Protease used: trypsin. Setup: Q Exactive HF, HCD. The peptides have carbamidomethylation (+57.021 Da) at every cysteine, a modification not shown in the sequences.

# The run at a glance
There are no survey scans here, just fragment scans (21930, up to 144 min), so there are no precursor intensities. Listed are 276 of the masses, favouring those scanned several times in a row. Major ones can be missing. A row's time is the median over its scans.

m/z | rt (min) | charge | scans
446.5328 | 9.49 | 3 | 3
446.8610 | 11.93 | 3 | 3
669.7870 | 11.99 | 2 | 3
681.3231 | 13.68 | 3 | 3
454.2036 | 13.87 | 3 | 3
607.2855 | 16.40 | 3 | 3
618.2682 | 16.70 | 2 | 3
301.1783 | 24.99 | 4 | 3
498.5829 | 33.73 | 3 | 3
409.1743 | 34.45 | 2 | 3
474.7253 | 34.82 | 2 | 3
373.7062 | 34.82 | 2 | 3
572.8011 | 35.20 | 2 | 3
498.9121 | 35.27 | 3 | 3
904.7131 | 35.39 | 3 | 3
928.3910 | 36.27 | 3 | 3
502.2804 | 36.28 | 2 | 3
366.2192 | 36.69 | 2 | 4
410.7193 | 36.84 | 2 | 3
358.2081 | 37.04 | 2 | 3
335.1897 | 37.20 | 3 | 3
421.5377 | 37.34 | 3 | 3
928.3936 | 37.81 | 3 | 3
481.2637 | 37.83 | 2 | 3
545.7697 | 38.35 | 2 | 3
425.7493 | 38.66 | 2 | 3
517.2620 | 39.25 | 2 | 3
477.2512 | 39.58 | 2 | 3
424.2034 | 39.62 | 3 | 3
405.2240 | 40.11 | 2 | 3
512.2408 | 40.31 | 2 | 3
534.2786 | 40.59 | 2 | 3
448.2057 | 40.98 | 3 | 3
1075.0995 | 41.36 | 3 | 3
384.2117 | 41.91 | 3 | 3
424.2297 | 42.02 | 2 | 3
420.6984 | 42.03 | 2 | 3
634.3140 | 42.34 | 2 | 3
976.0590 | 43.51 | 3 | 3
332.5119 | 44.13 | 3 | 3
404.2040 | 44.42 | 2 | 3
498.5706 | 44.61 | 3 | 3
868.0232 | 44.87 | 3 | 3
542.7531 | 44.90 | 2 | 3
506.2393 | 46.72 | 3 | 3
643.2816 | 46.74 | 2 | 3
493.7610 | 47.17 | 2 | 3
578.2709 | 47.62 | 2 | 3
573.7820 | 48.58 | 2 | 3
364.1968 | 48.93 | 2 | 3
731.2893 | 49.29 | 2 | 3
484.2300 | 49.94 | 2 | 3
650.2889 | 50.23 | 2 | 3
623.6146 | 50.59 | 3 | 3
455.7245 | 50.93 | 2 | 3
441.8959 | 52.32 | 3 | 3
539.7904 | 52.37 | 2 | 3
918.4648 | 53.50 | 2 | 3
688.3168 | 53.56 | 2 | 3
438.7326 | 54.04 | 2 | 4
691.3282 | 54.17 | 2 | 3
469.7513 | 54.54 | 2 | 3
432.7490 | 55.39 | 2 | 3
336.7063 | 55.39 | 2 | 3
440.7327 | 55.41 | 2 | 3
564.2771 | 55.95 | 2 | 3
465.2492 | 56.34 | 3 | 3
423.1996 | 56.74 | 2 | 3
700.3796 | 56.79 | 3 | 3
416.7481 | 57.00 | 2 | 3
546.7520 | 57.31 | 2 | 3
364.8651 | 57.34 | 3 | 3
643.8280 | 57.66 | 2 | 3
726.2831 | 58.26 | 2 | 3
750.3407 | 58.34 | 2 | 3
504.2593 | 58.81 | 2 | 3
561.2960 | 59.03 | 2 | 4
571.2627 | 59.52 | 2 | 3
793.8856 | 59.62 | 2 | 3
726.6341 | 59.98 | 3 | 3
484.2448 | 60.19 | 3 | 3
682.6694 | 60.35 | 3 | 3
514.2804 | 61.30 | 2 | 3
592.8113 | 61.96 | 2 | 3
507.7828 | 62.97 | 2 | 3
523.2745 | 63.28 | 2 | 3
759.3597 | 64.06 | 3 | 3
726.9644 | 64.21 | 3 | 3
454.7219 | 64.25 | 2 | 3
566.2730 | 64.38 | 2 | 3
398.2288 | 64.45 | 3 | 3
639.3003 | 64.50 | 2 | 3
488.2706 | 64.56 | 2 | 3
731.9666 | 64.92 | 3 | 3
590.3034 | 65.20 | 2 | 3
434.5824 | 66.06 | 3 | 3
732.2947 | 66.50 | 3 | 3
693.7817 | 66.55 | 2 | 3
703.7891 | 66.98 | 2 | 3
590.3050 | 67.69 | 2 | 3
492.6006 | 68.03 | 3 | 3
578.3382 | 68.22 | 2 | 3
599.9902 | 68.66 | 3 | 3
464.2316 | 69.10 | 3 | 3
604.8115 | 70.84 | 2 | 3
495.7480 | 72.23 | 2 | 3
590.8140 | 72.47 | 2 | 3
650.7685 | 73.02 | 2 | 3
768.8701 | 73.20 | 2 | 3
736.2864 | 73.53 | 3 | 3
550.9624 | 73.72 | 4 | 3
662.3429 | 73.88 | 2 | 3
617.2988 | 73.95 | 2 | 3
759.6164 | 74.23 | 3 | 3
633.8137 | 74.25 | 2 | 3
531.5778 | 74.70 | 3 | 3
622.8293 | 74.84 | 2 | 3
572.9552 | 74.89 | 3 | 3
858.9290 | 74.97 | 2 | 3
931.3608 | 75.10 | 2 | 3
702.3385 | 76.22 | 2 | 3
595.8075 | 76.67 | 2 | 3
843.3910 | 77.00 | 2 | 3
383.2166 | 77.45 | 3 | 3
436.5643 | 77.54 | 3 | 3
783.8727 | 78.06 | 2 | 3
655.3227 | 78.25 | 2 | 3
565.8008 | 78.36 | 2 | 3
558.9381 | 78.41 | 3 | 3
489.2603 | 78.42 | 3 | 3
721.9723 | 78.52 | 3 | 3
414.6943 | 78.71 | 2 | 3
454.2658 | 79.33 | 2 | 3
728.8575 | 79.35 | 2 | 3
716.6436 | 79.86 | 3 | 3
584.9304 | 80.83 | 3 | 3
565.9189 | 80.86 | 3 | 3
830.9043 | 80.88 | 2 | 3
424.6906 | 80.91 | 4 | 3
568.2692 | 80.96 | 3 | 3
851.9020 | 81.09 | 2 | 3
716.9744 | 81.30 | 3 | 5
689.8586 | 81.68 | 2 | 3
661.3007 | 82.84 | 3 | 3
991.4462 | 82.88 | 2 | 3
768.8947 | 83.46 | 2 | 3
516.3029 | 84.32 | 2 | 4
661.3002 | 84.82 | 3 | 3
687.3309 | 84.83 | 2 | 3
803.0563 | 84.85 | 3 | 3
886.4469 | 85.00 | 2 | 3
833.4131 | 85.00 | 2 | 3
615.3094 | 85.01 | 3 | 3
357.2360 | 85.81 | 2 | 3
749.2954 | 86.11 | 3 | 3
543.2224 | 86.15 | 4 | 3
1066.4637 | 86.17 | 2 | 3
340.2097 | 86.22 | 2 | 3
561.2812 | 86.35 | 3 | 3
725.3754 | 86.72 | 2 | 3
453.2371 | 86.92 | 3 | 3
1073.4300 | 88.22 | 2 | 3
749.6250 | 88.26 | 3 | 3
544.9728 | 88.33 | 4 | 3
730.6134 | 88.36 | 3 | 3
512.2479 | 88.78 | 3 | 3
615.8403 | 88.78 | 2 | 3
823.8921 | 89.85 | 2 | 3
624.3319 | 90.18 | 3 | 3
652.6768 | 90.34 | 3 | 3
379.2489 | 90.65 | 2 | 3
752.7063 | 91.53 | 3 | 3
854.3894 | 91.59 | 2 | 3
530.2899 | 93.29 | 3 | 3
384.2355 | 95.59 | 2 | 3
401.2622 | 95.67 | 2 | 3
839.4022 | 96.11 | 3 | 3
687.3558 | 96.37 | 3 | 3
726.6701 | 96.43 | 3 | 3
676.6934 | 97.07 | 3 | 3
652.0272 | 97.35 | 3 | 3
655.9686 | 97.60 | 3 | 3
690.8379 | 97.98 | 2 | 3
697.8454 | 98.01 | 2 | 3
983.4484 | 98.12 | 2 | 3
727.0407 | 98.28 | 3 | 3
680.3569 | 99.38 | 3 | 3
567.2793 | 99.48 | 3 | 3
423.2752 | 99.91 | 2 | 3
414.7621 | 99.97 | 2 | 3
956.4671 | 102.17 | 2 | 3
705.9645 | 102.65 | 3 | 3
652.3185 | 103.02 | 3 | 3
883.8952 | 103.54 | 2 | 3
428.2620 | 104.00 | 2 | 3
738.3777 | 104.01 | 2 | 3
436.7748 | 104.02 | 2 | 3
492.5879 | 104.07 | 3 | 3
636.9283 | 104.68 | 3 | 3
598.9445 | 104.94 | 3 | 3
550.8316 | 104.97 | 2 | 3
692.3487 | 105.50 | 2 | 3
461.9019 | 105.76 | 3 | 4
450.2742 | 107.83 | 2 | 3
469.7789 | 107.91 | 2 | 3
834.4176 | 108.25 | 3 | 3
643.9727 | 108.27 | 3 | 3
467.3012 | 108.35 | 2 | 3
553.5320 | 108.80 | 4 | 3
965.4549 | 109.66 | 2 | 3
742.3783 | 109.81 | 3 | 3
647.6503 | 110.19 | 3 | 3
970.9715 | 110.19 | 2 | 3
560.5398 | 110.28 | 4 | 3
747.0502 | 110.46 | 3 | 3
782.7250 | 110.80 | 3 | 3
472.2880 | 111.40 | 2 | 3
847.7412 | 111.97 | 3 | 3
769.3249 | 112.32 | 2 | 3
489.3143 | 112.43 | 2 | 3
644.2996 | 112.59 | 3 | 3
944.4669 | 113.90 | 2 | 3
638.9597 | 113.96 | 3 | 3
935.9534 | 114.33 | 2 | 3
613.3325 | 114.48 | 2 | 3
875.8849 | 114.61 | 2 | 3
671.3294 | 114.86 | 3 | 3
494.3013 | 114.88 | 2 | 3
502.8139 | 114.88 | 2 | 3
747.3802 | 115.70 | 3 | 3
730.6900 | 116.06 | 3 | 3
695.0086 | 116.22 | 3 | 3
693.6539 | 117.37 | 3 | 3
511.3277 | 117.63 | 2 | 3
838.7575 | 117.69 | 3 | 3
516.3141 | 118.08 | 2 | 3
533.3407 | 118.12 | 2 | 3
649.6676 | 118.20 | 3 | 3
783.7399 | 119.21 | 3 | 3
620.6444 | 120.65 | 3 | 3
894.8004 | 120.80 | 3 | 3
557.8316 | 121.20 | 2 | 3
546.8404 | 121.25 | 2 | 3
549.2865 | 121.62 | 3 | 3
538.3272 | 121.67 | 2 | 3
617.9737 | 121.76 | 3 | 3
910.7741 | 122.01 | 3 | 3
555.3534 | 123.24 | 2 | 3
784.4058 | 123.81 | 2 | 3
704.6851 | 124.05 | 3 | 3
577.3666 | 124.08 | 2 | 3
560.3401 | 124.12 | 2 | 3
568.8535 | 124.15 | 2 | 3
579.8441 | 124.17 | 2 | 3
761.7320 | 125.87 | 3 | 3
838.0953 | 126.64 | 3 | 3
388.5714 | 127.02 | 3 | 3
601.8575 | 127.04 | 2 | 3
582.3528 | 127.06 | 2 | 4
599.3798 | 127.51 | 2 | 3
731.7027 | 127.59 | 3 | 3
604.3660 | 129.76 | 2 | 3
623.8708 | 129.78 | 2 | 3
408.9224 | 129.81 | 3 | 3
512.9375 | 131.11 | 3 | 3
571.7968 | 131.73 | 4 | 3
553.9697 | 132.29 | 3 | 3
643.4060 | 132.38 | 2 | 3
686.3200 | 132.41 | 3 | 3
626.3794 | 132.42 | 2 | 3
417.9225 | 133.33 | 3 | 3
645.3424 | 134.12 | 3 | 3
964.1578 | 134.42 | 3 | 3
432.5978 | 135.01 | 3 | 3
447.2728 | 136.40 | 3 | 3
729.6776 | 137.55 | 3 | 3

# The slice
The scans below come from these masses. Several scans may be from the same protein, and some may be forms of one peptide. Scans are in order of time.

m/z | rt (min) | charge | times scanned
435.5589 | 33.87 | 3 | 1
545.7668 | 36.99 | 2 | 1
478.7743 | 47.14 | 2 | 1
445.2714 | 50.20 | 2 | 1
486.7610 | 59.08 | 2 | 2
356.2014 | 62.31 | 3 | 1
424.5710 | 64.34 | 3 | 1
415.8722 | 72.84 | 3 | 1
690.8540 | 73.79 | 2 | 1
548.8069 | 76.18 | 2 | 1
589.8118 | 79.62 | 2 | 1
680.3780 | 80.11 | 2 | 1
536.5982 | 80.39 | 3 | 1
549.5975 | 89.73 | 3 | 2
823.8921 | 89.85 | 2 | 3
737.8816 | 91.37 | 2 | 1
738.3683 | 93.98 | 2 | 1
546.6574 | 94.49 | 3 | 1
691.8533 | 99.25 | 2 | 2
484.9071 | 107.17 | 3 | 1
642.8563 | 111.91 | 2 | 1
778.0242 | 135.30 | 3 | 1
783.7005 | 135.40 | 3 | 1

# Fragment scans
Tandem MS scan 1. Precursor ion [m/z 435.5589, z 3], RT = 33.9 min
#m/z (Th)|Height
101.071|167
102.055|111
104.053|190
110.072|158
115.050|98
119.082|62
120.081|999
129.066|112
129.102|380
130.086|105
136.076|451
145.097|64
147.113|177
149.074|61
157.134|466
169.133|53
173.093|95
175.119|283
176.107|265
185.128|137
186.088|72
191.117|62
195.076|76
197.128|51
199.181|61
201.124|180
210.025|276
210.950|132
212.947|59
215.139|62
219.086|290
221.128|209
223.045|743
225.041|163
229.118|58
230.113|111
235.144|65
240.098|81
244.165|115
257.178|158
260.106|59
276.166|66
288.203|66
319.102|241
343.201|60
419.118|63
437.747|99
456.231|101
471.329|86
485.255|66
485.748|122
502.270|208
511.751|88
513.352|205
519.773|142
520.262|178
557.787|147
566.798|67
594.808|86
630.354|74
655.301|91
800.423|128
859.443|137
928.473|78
What each peak is: 147.11 y1; 244.17 y2; 513.35 y4; 257.18 y4^2; 343.20 y6^2; 800.42 y7; 928.47 y8; 129.10 y1-18; 130.09 y1-17; 456.23 y8-17^2; 519.77 y9-18^2; 520.26 y9-17^2; 221.13 a2; 101.07 Q immonium; 120.08 F immonium
Best candidate: FTQQDGDLRPK
Confidence in the match: almost certain

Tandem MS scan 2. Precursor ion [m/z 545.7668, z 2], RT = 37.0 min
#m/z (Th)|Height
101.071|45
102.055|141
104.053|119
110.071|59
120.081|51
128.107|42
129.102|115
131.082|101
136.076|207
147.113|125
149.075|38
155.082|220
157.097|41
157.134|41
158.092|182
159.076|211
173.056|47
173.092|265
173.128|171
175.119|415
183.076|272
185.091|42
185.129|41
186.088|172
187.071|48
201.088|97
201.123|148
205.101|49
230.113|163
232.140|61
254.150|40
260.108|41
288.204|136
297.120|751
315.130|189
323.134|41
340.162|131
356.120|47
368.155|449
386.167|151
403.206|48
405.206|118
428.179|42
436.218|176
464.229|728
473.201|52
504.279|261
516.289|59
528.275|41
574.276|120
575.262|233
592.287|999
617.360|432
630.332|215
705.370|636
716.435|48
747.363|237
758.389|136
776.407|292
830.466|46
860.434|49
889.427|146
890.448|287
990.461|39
What each peak is: 175.12 y1; 464.23 y4; 592.29 y5; 705.37 y6; 776.41 y7; 890.45 y8; 201.09 b2; 315.13 b3; 386.17 b4; 158.09 y1-17; 574.28 y5-18; 575.26 y5-17; 183.08 b2-18; 297.12 b3-18; 368.16 b4-18; 102.06 a1; 173.09 a2; 131.08 GT-28 internal; 157.13 AL-28 internal; 159.08 GT internal; 185.13 AL internal; 186.09 AN internal; 101.07 Q immonium; 104.05 M immonium
Best candidate: EANALQGTMR
Confidence in the match: almost certain

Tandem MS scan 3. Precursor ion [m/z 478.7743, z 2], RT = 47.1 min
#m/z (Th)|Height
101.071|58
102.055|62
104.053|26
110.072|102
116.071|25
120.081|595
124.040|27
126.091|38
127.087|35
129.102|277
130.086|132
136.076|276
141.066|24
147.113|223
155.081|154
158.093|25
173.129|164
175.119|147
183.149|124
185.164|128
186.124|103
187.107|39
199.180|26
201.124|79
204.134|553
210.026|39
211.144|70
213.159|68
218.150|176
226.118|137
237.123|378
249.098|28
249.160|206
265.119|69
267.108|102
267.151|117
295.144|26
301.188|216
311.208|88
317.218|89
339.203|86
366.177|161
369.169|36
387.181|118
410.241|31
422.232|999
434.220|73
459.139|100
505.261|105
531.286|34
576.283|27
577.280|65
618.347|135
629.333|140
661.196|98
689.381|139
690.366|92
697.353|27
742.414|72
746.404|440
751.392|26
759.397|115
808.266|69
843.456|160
What each peak is: 147.11 y1; 218.15 y2; 434.22 y4; 505.26 y5; 618.35 y6; 689.38 y7; 746.40 y8; 843.46 y9; 422.23 y9^2; 211.14 b2; 339.20 b4; 129.10 y1-18; 130.09 y1-17; 201.12 y2-17; 183.15 a2; 311.21 a4; 226.12 PGA internal; 410.24 PGALA internal; 102.06 E immonium
Best candidate: LPGALASEAK
Confidence in the match: almost certain

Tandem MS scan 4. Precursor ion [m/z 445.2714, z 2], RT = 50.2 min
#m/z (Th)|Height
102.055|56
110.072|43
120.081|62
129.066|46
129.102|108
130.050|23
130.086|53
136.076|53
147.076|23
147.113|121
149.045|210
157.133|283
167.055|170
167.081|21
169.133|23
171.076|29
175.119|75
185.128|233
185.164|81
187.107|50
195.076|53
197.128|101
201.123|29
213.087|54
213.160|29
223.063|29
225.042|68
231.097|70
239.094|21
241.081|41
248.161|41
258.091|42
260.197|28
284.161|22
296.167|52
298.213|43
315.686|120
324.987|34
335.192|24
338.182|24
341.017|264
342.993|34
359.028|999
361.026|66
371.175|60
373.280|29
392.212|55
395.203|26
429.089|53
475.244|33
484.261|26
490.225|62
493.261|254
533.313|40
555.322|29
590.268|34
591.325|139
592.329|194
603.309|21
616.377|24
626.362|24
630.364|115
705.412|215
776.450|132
What each peak is: 147.11 y1; 248.16 y2; 335.19 y3; 392.21 y4; 493.26 y5; 592.33 y6; 705.41 y7; 776.45 y8; 185.13 b2; 298.21 b3; 129.10 y1-18; 130.09 y1-17; 157.13 a2
Best candidate: LALVTGSTK
Confidence in the match: almost certain

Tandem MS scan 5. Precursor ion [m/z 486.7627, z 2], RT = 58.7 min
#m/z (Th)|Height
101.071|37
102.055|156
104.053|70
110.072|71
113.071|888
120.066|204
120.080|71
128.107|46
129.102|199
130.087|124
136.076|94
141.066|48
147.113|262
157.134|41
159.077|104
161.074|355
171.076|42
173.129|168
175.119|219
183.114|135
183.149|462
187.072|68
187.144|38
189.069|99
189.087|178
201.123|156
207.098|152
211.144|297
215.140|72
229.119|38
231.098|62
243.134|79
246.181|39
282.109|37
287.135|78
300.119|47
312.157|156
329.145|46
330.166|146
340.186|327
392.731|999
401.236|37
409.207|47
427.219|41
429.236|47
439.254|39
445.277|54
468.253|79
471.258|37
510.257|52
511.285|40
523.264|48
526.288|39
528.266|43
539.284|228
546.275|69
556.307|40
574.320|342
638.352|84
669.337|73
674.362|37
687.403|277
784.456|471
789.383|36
What each peak is: 147.11 y1; 246.18 y2; 445.28 y4; 574.32 y5; 687.40 y6; 784.46 y7; 392.73 y7^2; 189.07 b2; 129.10 y1-18; 130.09 y1-17; 556.31 y5-18; 161.07 a2; 329.15 EQA internal; 340.19 PLE internal; 539.28 PLEQA internal; 638.35 PLEQAV internal; 101.07 Q immonium; 102.06 E immonium; 104.05 M immonium
Best candidate: GMPLEQAVK
Confidence in the match: almost certain

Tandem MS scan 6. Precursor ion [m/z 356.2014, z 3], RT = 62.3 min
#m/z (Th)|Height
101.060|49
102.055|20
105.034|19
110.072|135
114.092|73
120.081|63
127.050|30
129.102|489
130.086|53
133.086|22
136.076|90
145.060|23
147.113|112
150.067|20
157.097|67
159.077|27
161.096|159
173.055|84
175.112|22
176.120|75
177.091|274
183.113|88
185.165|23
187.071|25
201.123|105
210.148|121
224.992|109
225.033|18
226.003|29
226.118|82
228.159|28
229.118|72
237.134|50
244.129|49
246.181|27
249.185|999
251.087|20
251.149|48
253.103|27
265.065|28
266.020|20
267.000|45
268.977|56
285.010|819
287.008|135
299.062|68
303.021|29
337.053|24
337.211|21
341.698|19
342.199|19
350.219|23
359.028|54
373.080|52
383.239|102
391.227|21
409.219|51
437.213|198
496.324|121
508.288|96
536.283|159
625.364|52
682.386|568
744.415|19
What each peak is: 147.11 y1; 246.18 y2; 383.24 y3; 496.32 y4; 625.36 y5; 682.39 y6; 341.70 y6^2; 391.23 y7^2; 229.12 b2; 129.10 y1-18; 130.09 y1-17; 201.12 a2; 350.22 LHV internal; 437.21 GELH internal; 102.06 E immonium; 110.07 H immonium
Best candidate: IDGVGELHVK
Confidence in the match: almost certain

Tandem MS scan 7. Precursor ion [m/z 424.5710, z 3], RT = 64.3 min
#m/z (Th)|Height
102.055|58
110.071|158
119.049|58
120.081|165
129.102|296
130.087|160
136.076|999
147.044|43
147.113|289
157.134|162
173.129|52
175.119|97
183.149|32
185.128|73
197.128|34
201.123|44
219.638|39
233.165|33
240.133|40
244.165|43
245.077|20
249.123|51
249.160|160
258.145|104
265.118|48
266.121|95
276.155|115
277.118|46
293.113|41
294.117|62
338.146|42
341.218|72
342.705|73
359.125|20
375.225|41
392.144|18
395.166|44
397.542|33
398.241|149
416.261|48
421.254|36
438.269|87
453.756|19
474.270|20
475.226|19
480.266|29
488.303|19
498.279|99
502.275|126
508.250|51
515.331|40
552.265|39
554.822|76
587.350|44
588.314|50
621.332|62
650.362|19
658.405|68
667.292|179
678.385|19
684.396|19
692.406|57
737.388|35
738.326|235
What each peak is: 147.11 y1; 276.16 y2; 375.23 y3; 488.30 y4; 658.41 y6; 398.24 y7^2; 498.28 y9^2; 554.82 y10^2; 129.10 y1-18; 130.09 y1-17; 258.15 y2-18; 453.76 y8-18^2; 249.16 a2; 157.13 LA-28 internal; 185.13 LA internal; 338.15 AEH internal; 395.17 AEHG internal; 421.25 HGII internal; 102.06 E immonium; 110.07 H immonium; 136.08 Y immonium
Best candidate: YLAEHGIIVEK
Confidence in the match: almost certain

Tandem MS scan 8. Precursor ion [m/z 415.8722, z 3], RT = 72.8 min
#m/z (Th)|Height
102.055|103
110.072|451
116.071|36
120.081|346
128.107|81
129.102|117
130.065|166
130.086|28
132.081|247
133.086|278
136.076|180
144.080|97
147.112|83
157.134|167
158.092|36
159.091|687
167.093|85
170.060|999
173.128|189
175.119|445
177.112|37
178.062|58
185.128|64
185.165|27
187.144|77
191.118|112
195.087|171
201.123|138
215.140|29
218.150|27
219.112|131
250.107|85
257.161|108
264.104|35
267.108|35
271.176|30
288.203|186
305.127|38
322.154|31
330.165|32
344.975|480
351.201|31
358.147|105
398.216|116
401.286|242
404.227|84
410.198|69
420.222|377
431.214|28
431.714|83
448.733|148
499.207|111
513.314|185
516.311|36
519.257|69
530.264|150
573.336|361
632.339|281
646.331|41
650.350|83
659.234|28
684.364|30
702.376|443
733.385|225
What each peak is: 175.12 y1; 288.20 y2; 401.29 y3; 516.31 y4; 573.34 y5; 702.38 y6; 420.22 y7^2; 448.73 y8^2; 530.26 y9^2; 158.09 y1-17; 271.18 y2-17; 684.36 y6-18; 322.15 a2; 410.20 p-17^3; 102.06 E immonium; 110.07 H immonium; 136.08 Y immonium; 159.09 W immonium
Best candidate: WYGHEGDILR
Confidence in the match: almost certain

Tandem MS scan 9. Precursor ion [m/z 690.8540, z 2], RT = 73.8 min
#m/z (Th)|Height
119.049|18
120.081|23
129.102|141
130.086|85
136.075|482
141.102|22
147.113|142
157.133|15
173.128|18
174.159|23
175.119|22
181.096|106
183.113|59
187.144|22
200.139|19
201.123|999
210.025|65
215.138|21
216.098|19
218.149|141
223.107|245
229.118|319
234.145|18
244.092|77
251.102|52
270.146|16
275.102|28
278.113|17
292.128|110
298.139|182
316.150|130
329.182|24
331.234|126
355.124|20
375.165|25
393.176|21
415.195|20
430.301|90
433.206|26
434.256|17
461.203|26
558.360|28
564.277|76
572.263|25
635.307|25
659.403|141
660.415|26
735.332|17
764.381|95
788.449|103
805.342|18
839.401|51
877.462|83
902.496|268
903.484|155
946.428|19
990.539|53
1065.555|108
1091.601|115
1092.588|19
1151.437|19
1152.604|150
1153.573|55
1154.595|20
What each peak is: 147.11 y1; 218.15 y2; 331.23 y3; 430.30 y4; 558.36 y5; 659.40 y6; 788.45 y7; 902.50 y8; 1065.56 y9; 229.12 b2; 316.15 b3; 129.10 y1-18; 130.09 y1-17; 200.14 y2-18; 298.14 b3-18; 461.20 b4-18; 805.34 b7-18; 201.12 a2; 216.10 NE-28 internal; 223.11 SY-28 internal; 244.09 NE internal; 251.10 SY internal; 278.11 YN internal; 329.18 TQV internal; 136.08 Y immonium
Best candidate: DLSYNETQVLAK
Confidence in the match: almost certain

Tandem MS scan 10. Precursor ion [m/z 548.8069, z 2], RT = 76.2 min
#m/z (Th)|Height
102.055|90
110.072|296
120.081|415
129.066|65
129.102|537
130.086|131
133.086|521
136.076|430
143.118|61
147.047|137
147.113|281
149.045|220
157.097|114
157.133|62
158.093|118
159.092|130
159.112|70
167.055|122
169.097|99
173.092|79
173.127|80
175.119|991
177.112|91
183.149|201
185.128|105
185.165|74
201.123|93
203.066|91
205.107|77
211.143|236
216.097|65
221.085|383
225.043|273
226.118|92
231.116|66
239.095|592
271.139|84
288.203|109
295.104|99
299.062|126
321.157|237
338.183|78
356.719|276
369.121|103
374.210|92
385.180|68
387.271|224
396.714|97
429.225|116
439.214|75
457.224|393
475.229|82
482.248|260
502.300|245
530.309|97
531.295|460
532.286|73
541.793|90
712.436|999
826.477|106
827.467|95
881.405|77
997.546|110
What each peak is: 175.12 y1; 288.20 y2; 387.27 y3; 502.30 y4; 712.44 y6; 356.72 y6^2; 826.48 y7; 997.55 y9; 157.10 b2; 271.14 b3; 385.18 b4; 158.09 y1-17; 129.10 a2
Best candidate: VGNNPIDVIR
Confidence in the match: almost certain

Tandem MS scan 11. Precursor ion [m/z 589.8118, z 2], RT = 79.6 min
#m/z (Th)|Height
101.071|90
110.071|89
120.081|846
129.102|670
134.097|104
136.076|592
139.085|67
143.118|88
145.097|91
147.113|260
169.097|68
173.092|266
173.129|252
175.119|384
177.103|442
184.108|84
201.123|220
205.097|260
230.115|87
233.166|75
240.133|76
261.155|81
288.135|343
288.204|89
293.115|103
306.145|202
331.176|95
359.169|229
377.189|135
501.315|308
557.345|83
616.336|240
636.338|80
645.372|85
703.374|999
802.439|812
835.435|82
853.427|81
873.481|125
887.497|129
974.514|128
What each peak is: 175.12 y1; 288.20 y2; 501.32 y4; 616.34 y5; 703.37 y6; 802.44 y7; 873.48 y8; 974.51 y9; 205.10 b2; 306.15 b3; 377.19 b4; 288.14 b3-18; 359.17 b4-18; 177.10 a2; 145.10 TA-28 internal; 173.09 TA internal; 120.08 F immonium
Best candidate: GFTAVSDVNLR
Confidence in the match: almost certain

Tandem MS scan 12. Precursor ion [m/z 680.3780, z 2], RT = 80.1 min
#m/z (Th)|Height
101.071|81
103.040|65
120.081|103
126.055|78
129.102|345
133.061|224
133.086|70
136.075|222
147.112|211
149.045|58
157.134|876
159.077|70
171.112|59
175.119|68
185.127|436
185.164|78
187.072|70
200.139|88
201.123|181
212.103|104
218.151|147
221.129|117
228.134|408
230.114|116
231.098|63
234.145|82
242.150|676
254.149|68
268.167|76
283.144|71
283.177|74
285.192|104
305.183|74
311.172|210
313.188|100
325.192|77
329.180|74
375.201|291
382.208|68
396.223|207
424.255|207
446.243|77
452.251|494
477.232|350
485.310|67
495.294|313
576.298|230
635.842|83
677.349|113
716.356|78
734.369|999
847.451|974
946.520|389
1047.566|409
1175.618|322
What each peak is: 147.11 y1; 218.15 y2; 477.23 y5; 576.30 y6; 677.35 y7; 734.37 y8; 847.45 y9; 946.52 y10; 1047.57 y11; 1175.62 y13; 185.13 b2; 242.15 b3; 313.19 b4; 129.10 y1-18; 200.14 y2-18; 201.12 y2-17; 716.36 y8-18; 396.22 b5-18; 495.29 b6-18; 157.13 a2; 285.19 a4; 159.08 GT internal; 171.11 LG internal; 187.07 DA internal; 212.10 GAT-18 internal; 230.11 GAT internal; 329.18 GATV internal
Best candidate: ALGATVIGTVGSDAK
Confidence in the match: almost certain

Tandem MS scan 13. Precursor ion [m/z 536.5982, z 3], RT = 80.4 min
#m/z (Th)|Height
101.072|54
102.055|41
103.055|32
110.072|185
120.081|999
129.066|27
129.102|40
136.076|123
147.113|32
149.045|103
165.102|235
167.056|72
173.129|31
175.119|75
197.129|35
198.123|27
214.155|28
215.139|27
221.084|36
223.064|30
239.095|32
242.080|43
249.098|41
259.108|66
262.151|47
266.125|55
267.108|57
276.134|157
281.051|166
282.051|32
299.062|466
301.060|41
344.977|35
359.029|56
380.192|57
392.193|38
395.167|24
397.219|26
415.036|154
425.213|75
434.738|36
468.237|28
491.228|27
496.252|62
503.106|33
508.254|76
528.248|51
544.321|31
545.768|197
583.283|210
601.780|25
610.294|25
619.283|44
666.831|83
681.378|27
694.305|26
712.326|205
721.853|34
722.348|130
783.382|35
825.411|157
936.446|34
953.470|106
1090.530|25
What each peak is: 175.12 y1; 262.15 y2; 425.21 y3; 496.25 y4; 583.28 y5; 712.33 y6; 825.41 y7; 953.47 y8; 1090.53 y9; 545.77 y9^2; 610.29 y10^2; 666.83 y11^2; 276.13 b2; 783.38 b6; 392.19 b6^2; 936.45 y8-17; 468.24 y8-18^2; 601.78 y10-17^2; 721.85 y12-18^2; 722.35 y12-17^2; 259.11 b2-17; 249.10 EH-18 internal; 266.13 HQ internal; 267.11 EH internal; 380.19 IEH internal; 395.17 EHQ internal; 508.25 QIEH internal; 101.07 Q immonium; 102.06 E immonium; 110.07 H immonium; 120.08 F immonium; 136.08 Y immonium
Best candidate: FQIEHQIESAYSR
Confidence in the match: almost certain

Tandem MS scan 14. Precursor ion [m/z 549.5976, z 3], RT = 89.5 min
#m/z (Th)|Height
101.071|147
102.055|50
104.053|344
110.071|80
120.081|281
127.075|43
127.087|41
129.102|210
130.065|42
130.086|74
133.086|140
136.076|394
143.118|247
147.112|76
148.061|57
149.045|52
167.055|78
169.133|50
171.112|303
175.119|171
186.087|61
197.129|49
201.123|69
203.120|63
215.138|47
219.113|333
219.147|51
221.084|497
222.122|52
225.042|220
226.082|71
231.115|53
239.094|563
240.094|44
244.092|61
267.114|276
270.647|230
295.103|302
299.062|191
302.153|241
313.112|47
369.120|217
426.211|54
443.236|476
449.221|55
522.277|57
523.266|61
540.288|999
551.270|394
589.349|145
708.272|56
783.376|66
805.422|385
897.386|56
What each peak is: 175.12 y1; 443.24 y4; 222.12 y4^2; 540.29 y5; 270.65 y5^2; 783.38 y7; 171.11 b2; 302.15 b3; 426.21 y4-17; 523.27 y5-17; 897.39 y8-17; 143.12 a2; 449.22 AMVF internal; 101.07 Q immonium; 102.06 E immonium; 104.05 M immonium; 120.08 F immonium
Best candidate: VAMVFGQMNEPPGNR
Confidence in the match: highly likely

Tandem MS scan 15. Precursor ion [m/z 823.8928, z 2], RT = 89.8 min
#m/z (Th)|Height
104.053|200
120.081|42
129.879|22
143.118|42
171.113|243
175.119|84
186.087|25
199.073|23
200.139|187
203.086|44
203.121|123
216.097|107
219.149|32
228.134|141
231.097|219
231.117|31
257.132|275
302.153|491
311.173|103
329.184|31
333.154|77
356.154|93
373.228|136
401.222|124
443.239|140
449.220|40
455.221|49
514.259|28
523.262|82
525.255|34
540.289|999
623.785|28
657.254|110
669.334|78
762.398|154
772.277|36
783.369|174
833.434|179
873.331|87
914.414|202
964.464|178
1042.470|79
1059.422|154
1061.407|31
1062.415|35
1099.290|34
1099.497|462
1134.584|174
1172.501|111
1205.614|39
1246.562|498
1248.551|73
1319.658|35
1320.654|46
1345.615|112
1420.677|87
The same neutral mass as scan 14, in a different charge state and at about the same time. The peaks in common include that scan's b2, b3, y1, y4, y5 and y7.
What each peak is: 175.12 y1; 443.24 y4; 540.29 y5; 669.33 y6; 783.37 y7; 914.41 y8; 1042.47 y9; 1099.50 y10; 1246.56 y11; 623.79 y11^2; 171.11 b2; 302.15 b3; 401.22 b4; 523.26 y5-17; 143.12 a2; 373.23 a4; 186.09 GQ internal; 203.09 AM internal; 203.12 MV-28 internal; 231.12 MV internal; 333.15 FGQ internal; 449.22 AMVF internal; 104.05 M immonium; 120.08 F immonium
Best candidate: VAMVFGQMNEPPGNR
Confidence in the match: almost certain

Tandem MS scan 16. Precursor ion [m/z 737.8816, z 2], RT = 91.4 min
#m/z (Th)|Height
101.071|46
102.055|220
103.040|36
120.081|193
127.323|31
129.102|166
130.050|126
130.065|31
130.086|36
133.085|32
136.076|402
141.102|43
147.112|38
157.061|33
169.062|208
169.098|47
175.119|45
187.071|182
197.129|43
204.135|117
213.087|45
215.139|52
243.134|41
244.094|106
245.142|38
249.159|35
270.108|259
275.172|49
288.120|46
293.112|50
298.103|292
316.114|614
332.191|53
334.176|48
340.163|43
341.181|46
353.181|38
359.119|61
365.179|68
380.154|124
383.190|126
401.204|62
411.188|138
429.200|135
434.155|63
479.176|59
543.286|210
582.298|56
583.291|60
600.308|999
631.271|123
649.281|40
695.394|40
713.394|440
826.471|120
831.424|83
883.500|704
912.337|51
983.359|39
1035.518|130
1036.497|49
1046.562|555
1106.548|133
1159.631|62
What each peak is: 147.11 y1; 204.14 y2; 275.17 y3; 332.19 y4; 543.29 y6; 600.31 y7; 713.39 y8; 826.47 y9; 883.50 y10; 1046.56 y11; 1159.63 y12; 187.07 b2; 316.11 b3; 429.20 b4; 649.28 b6; 129.10 y1-18; 130.09 y1-17; 583.29 y7-17; 169.06 b2-18; 298.10 b3-18; 411.19 b4-18; 631.27 b6-18; 102.06 a1; 288.12 a3; 401.20 a4; 215.14 EI-28 internal; 243.13 EI internal; 334.18 IYG internal; 340.16 PNGA internal; 136.08 Y immonium
Best candidate: EGEIYGLIGPNGAGK
Confidence in the match: almost certain

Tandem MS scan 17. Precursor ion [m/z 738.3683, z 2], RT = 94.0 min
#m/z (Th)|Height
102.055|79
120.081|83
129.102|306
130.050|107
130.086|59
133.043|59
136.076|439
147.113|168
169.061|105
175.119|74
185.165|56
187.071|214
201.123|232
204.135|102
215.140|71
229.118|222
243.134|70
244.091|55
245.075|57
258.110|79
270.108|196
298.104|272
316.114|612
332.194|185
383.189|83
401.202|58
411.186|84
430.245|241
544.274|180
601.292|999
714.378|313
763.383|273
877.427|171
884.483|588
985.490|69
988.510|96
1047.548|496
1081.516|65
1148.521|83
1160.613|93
Compared with scan 16, this peptide measures about 0.97 Da heavier. The peaks in common include that scan's b2, b3, y1, y2 and y4. Moved by the same mass: scan 16's y7 to 601.29, y8 to 714.38, y10 to 884.48, y11 to 1047.55.
What each peak is: 147.11 y1; 204.14 y2; 332.19 y4; 544.27 y6; 601.29 y7; 714.38 y8; 884.48 y10; 1047.55 y11; 187.07 b2; 316.11 b3; 129.10 y1-18; 130.09 y1-17; 169.06 b2-18; 298.10 b3-18; 411.19 b4-18; 102.06 a1; 215.14 EI-28 internal; 243.13 EI internal; 244.09 N[Deamidated]GA internal; 270.11 GPN[Deamidated] internal; 136.08 Y immonium
Best candidate: EGEIYGLIGPN[Deamidated]GAGK
Confidence in the match: highly likely

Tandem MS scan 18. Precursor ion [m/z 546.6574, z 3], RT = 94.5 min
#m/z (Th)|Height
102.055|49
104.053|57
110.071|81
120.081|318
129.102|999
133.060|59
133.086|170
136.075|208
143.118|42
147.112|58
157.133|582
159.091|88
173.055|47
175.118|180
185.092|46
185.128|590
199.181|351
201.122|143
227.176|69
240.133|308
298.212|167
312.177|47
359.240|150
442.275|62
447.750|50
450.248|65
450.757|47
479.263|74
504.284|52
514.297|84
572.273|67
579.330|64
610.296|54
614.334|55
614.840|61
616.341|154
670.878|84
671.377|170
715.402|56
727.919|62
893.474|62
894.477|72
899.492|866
What each peak is: 175.12 y1; 359.24 y3; 616.34 y6; 715.40 y7; 899.49 y9; 450.25 y9^2; 514.30 y10^2; 614.33 y12^2; 670.88 y13^2; 185.13 b2; 298.21 b3; 157.13 a2; 185.09 PS internal; 199.18 LI-28 internal; 227.18 LI internal; 102.06 E immonium; 614.84 y12^2 M+1
Best candidate: ALIIAEKPSVAADIAR
Confidence in the match: almost certain

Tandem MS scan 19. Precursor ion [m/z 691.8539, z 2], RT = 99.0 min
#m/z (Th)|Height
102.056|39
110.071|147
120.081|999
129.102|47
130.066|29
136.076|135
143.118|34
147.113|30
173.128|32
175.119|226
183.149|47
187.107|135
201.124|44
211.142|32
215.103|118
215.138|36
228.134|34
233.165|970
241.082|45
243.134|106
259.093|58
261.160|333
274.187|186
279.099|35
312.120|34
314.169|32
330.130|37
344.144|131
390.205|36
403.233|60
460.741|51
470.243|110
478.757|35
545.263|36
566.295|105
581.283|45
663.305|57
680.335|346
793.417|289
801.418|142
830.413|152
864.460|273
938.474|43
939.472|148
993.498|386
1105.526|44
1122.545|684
What each peak is: 175.12 y1; 274.19 y2; 403.23 y3; 566.30 y4; 680.34 y5; 793.42 y6; 864.46 y7; 993.50 y8; 1122.55 y9; 261.16 b2; 390.21 b3; 663.31 y5-17; 1105.53 y9-17; 233.17 a2; 215.14 LE-28 internal; 228.13 IN internal; 241.08 EE-18 internal; 243.13 LE internal; 259.09 EE internal; 312.12 EEA-18 internal; 314.17 EAI internal; 330.13 EEA internal; 102.06 E immonium; 120.08 F immonium; 136.08 Y immonium
Best candidate: FLEEAINYEVR
Confidence in the match: almost certain

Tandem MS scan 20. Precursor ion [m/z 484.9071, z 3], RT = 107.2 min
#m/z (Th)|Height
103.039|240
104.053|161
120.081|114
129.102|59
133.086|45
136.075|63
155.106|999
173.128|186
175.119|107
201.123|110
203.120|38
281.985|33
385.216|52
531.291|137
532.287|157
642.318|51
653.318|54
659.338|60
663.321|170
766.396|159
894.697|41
What each peak is: 175.12 y1; 531.29 y4; 659.34 y5; 385.22 b3; 532.29 b4; 663.32 b5; 642.32 y5-17; 104.05 M immonium; 120.08 F immonium
Best candidate: RLDFMMQELNR
Confidence in the match: almost certain

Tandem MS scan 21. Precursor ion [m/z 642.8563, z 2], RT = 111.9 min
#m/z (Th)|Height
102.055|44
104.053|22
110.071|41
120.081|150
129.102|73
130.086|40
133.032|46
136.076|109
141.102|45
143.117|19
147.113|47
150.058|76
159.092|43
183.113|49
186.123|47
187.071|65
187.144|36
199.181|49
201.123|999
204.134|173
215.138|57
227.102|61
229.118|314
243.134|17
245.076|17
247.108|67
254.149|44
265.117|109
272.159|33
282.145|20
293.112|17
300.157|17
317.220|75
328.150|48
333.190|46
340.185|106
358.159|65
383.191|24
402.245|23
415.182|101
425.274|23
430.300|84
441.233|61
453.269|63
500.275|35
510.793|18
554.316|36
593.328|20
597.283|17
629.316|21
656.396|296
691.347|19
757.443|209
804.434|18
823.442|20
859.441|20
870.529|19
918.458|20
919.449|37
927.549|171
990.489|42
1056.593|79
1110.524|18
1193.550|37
What each peak is: 147.11 y1; 204.13 y2; 317.22 y3; 430.30 y4; 656.40 y6; 757.44 y7; 870.53 y8; 927.55 y9; 1056.59 y10; 229.12 b2; 358.16 b3; 415.18 b4; 629.32 b6; 129.10 y1-18; 130.09 y1-17; 186.12 y2-18; 201.12 a2; 187.07 EG internal; 187.14 LT-28 internal; 215.14 LT internal; 227.10 PE internal; 243.13 LE internal; 254.15 GLT-18 internal; 272.16 GLT internal; 282.15 LEG-18 internal; 300.16 LEG internal; 328.15 TPE internal; 340.19 PEL internal; 441.23 LTPE internal; 453.27 PELI internal; 102.06 E immonium
Best candidate: DLEGLTPELIGK
Confidence in the match: almost certain

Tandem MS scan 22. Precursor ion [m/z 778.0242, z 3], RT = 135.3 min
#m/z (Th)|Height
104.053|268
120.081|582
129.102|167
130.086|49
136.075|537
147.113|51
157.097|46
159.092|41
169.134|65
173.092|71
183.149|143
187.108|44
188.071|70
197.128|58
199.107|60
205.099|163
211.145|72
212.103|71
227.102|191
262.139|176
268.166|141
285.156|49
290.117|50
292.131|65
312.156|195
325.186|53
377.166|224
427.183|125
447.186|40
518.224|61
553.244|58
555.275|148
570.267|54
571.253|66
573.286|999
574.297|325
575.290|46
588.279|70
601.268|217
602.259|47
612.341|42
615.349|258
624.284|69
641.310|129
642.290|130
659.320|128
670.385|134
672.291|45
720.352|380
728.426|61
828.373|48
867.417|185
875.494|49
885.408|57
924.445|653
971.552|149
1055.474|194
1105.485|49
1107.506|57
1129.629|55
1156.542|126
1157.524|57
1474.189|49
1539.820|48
What each peak is: 147.11 y1; 262.14 y2; 377.17 y3; 573.29 y5; 720.35 y6; 867.42 y7; 924.45 y8; 1055.47 y9; 1156.54 y10; 173.09 b2; 588.28 b6; 659.32 b7; 885.41 b9; 1105.49 b11; 129.10 y1-18; 130.09 y1-17; 555.28 y5-18; 828.37 y15-18^2; 268.17 b3-18; 325.19 b4-18; 570.27 b6-18; 571.25 b6-17; 641.31 b7-18; 642.29 b7-17; 169.13 PV-28 internal; 197.13 PV internal; 199.11 PE-28 internal; 227.10 PE internal; 285.16 IGN internal; 290.12 TMG internal; 292.13 YGA internal; 312.16 PVD internal; 427.18 PVDD internal; 447.19 PEYG internal; 518.22 PEYGA internal; 104.05 M immonium; 120.08 F immonium; 136.08 Y immonium
Best candidate: ATIGNMAPEYGATMGFFPVDDK
Confidence in the match: almost certain

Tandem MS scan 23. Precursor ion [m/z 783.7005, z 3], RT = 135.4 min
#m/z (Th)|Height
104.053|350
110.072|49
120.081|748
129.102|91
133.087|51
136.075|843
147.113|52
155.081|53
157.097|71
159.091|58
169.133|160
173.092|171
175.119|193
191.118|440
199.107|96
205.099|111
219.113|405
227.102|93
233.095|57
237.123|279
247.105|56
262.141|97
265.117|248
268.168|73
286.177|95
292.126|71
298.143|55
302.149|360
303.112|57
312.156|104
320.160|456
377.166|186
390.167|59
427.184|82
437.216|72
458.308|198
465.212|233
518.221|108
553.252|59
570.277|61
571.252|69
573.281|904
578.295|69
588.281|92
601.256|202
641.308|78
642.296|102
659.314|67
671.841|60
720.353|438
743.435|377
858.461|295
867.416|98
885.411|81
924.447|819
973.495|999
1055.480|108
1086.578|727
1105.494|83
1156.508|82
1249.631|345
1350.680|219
What each peak is: 147.11 y1; 262.14 y2; 377.17 y3; 573.28 y5; 720.35 y6; 867.42 y7; 924.45 y8; 173.09 b2; 286.18 b3; 588.28 b6; 659.31 b7; 885.41 b9; 1105.49 b11; 129.10 y1-18; 155.08 b2-18; 268.17 b3-18; 570.28 b6-18; 571.25 b6-17; 641.31 b7-18; 642.30 b7-17; 199.11 PE-28 internal; 227.10 PE internal; 292.13 YGA internal; 303.11 GNM internal; 312.16 PVD internal; 390.17 PEY internal; 427.18 PVDD internal; 518.22 PEYGA internal; 104.05 M immonium; 120.08 F immonium; 136.08 Y immonium
Best candidate: ATIGNMAPEYGATM[Oxidation]GFFPVDDK as its M+1 isotope
Confidence in the match: highly likely

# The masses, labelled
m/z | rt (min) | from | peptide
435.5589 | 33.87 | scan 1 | FTQQDGDLRPK
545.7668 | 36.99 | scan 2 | EANALQGTMR
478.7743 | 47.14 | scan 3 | LPGALASEAK
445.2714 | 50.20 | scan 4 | LALVTGSTK
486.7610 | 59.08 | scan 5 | GMPLEQAVK
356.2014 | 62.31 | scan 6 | IDGVGELHVK
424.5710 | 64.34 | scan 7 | YLAEHGIIVEK
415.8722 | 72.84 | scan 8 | WYGHEGDILR
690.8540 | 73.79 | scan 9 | DLSYNETQVLAK
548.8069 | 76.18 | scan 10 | VGNNPIDVIR
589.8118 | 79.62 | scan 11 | GFTAVSDVNLR
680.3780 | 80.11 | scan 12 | ALGATVIGTVGSDAK
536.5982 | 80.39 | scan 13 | FQIEHQIESAYSR
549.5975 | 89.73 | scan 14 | VAMVFGQMNEPPGNR
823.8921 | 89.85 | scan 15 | VAMVFGQMNEPPGNR
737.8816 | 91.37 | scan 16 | EGEIYGLIGPNGAGK
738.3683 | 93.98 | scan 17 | EGEIYGLIGPN[Deamidated]GAGK
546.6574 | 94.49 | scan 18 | ALIIAEKPSVAADIAR
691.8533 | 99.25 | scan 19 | FLEEAINYEVR
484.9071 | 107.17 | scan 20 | RLDFMMQELNR
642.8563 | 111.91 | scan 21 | DLEGLTPELIGK
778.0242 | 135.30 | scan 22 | ATIGNMAPEYGATMGFFPVDDK
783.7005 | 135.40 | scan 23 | ATIGNMAPEYGATM[Oxidation]GFFPVDDK as its M+1 isotope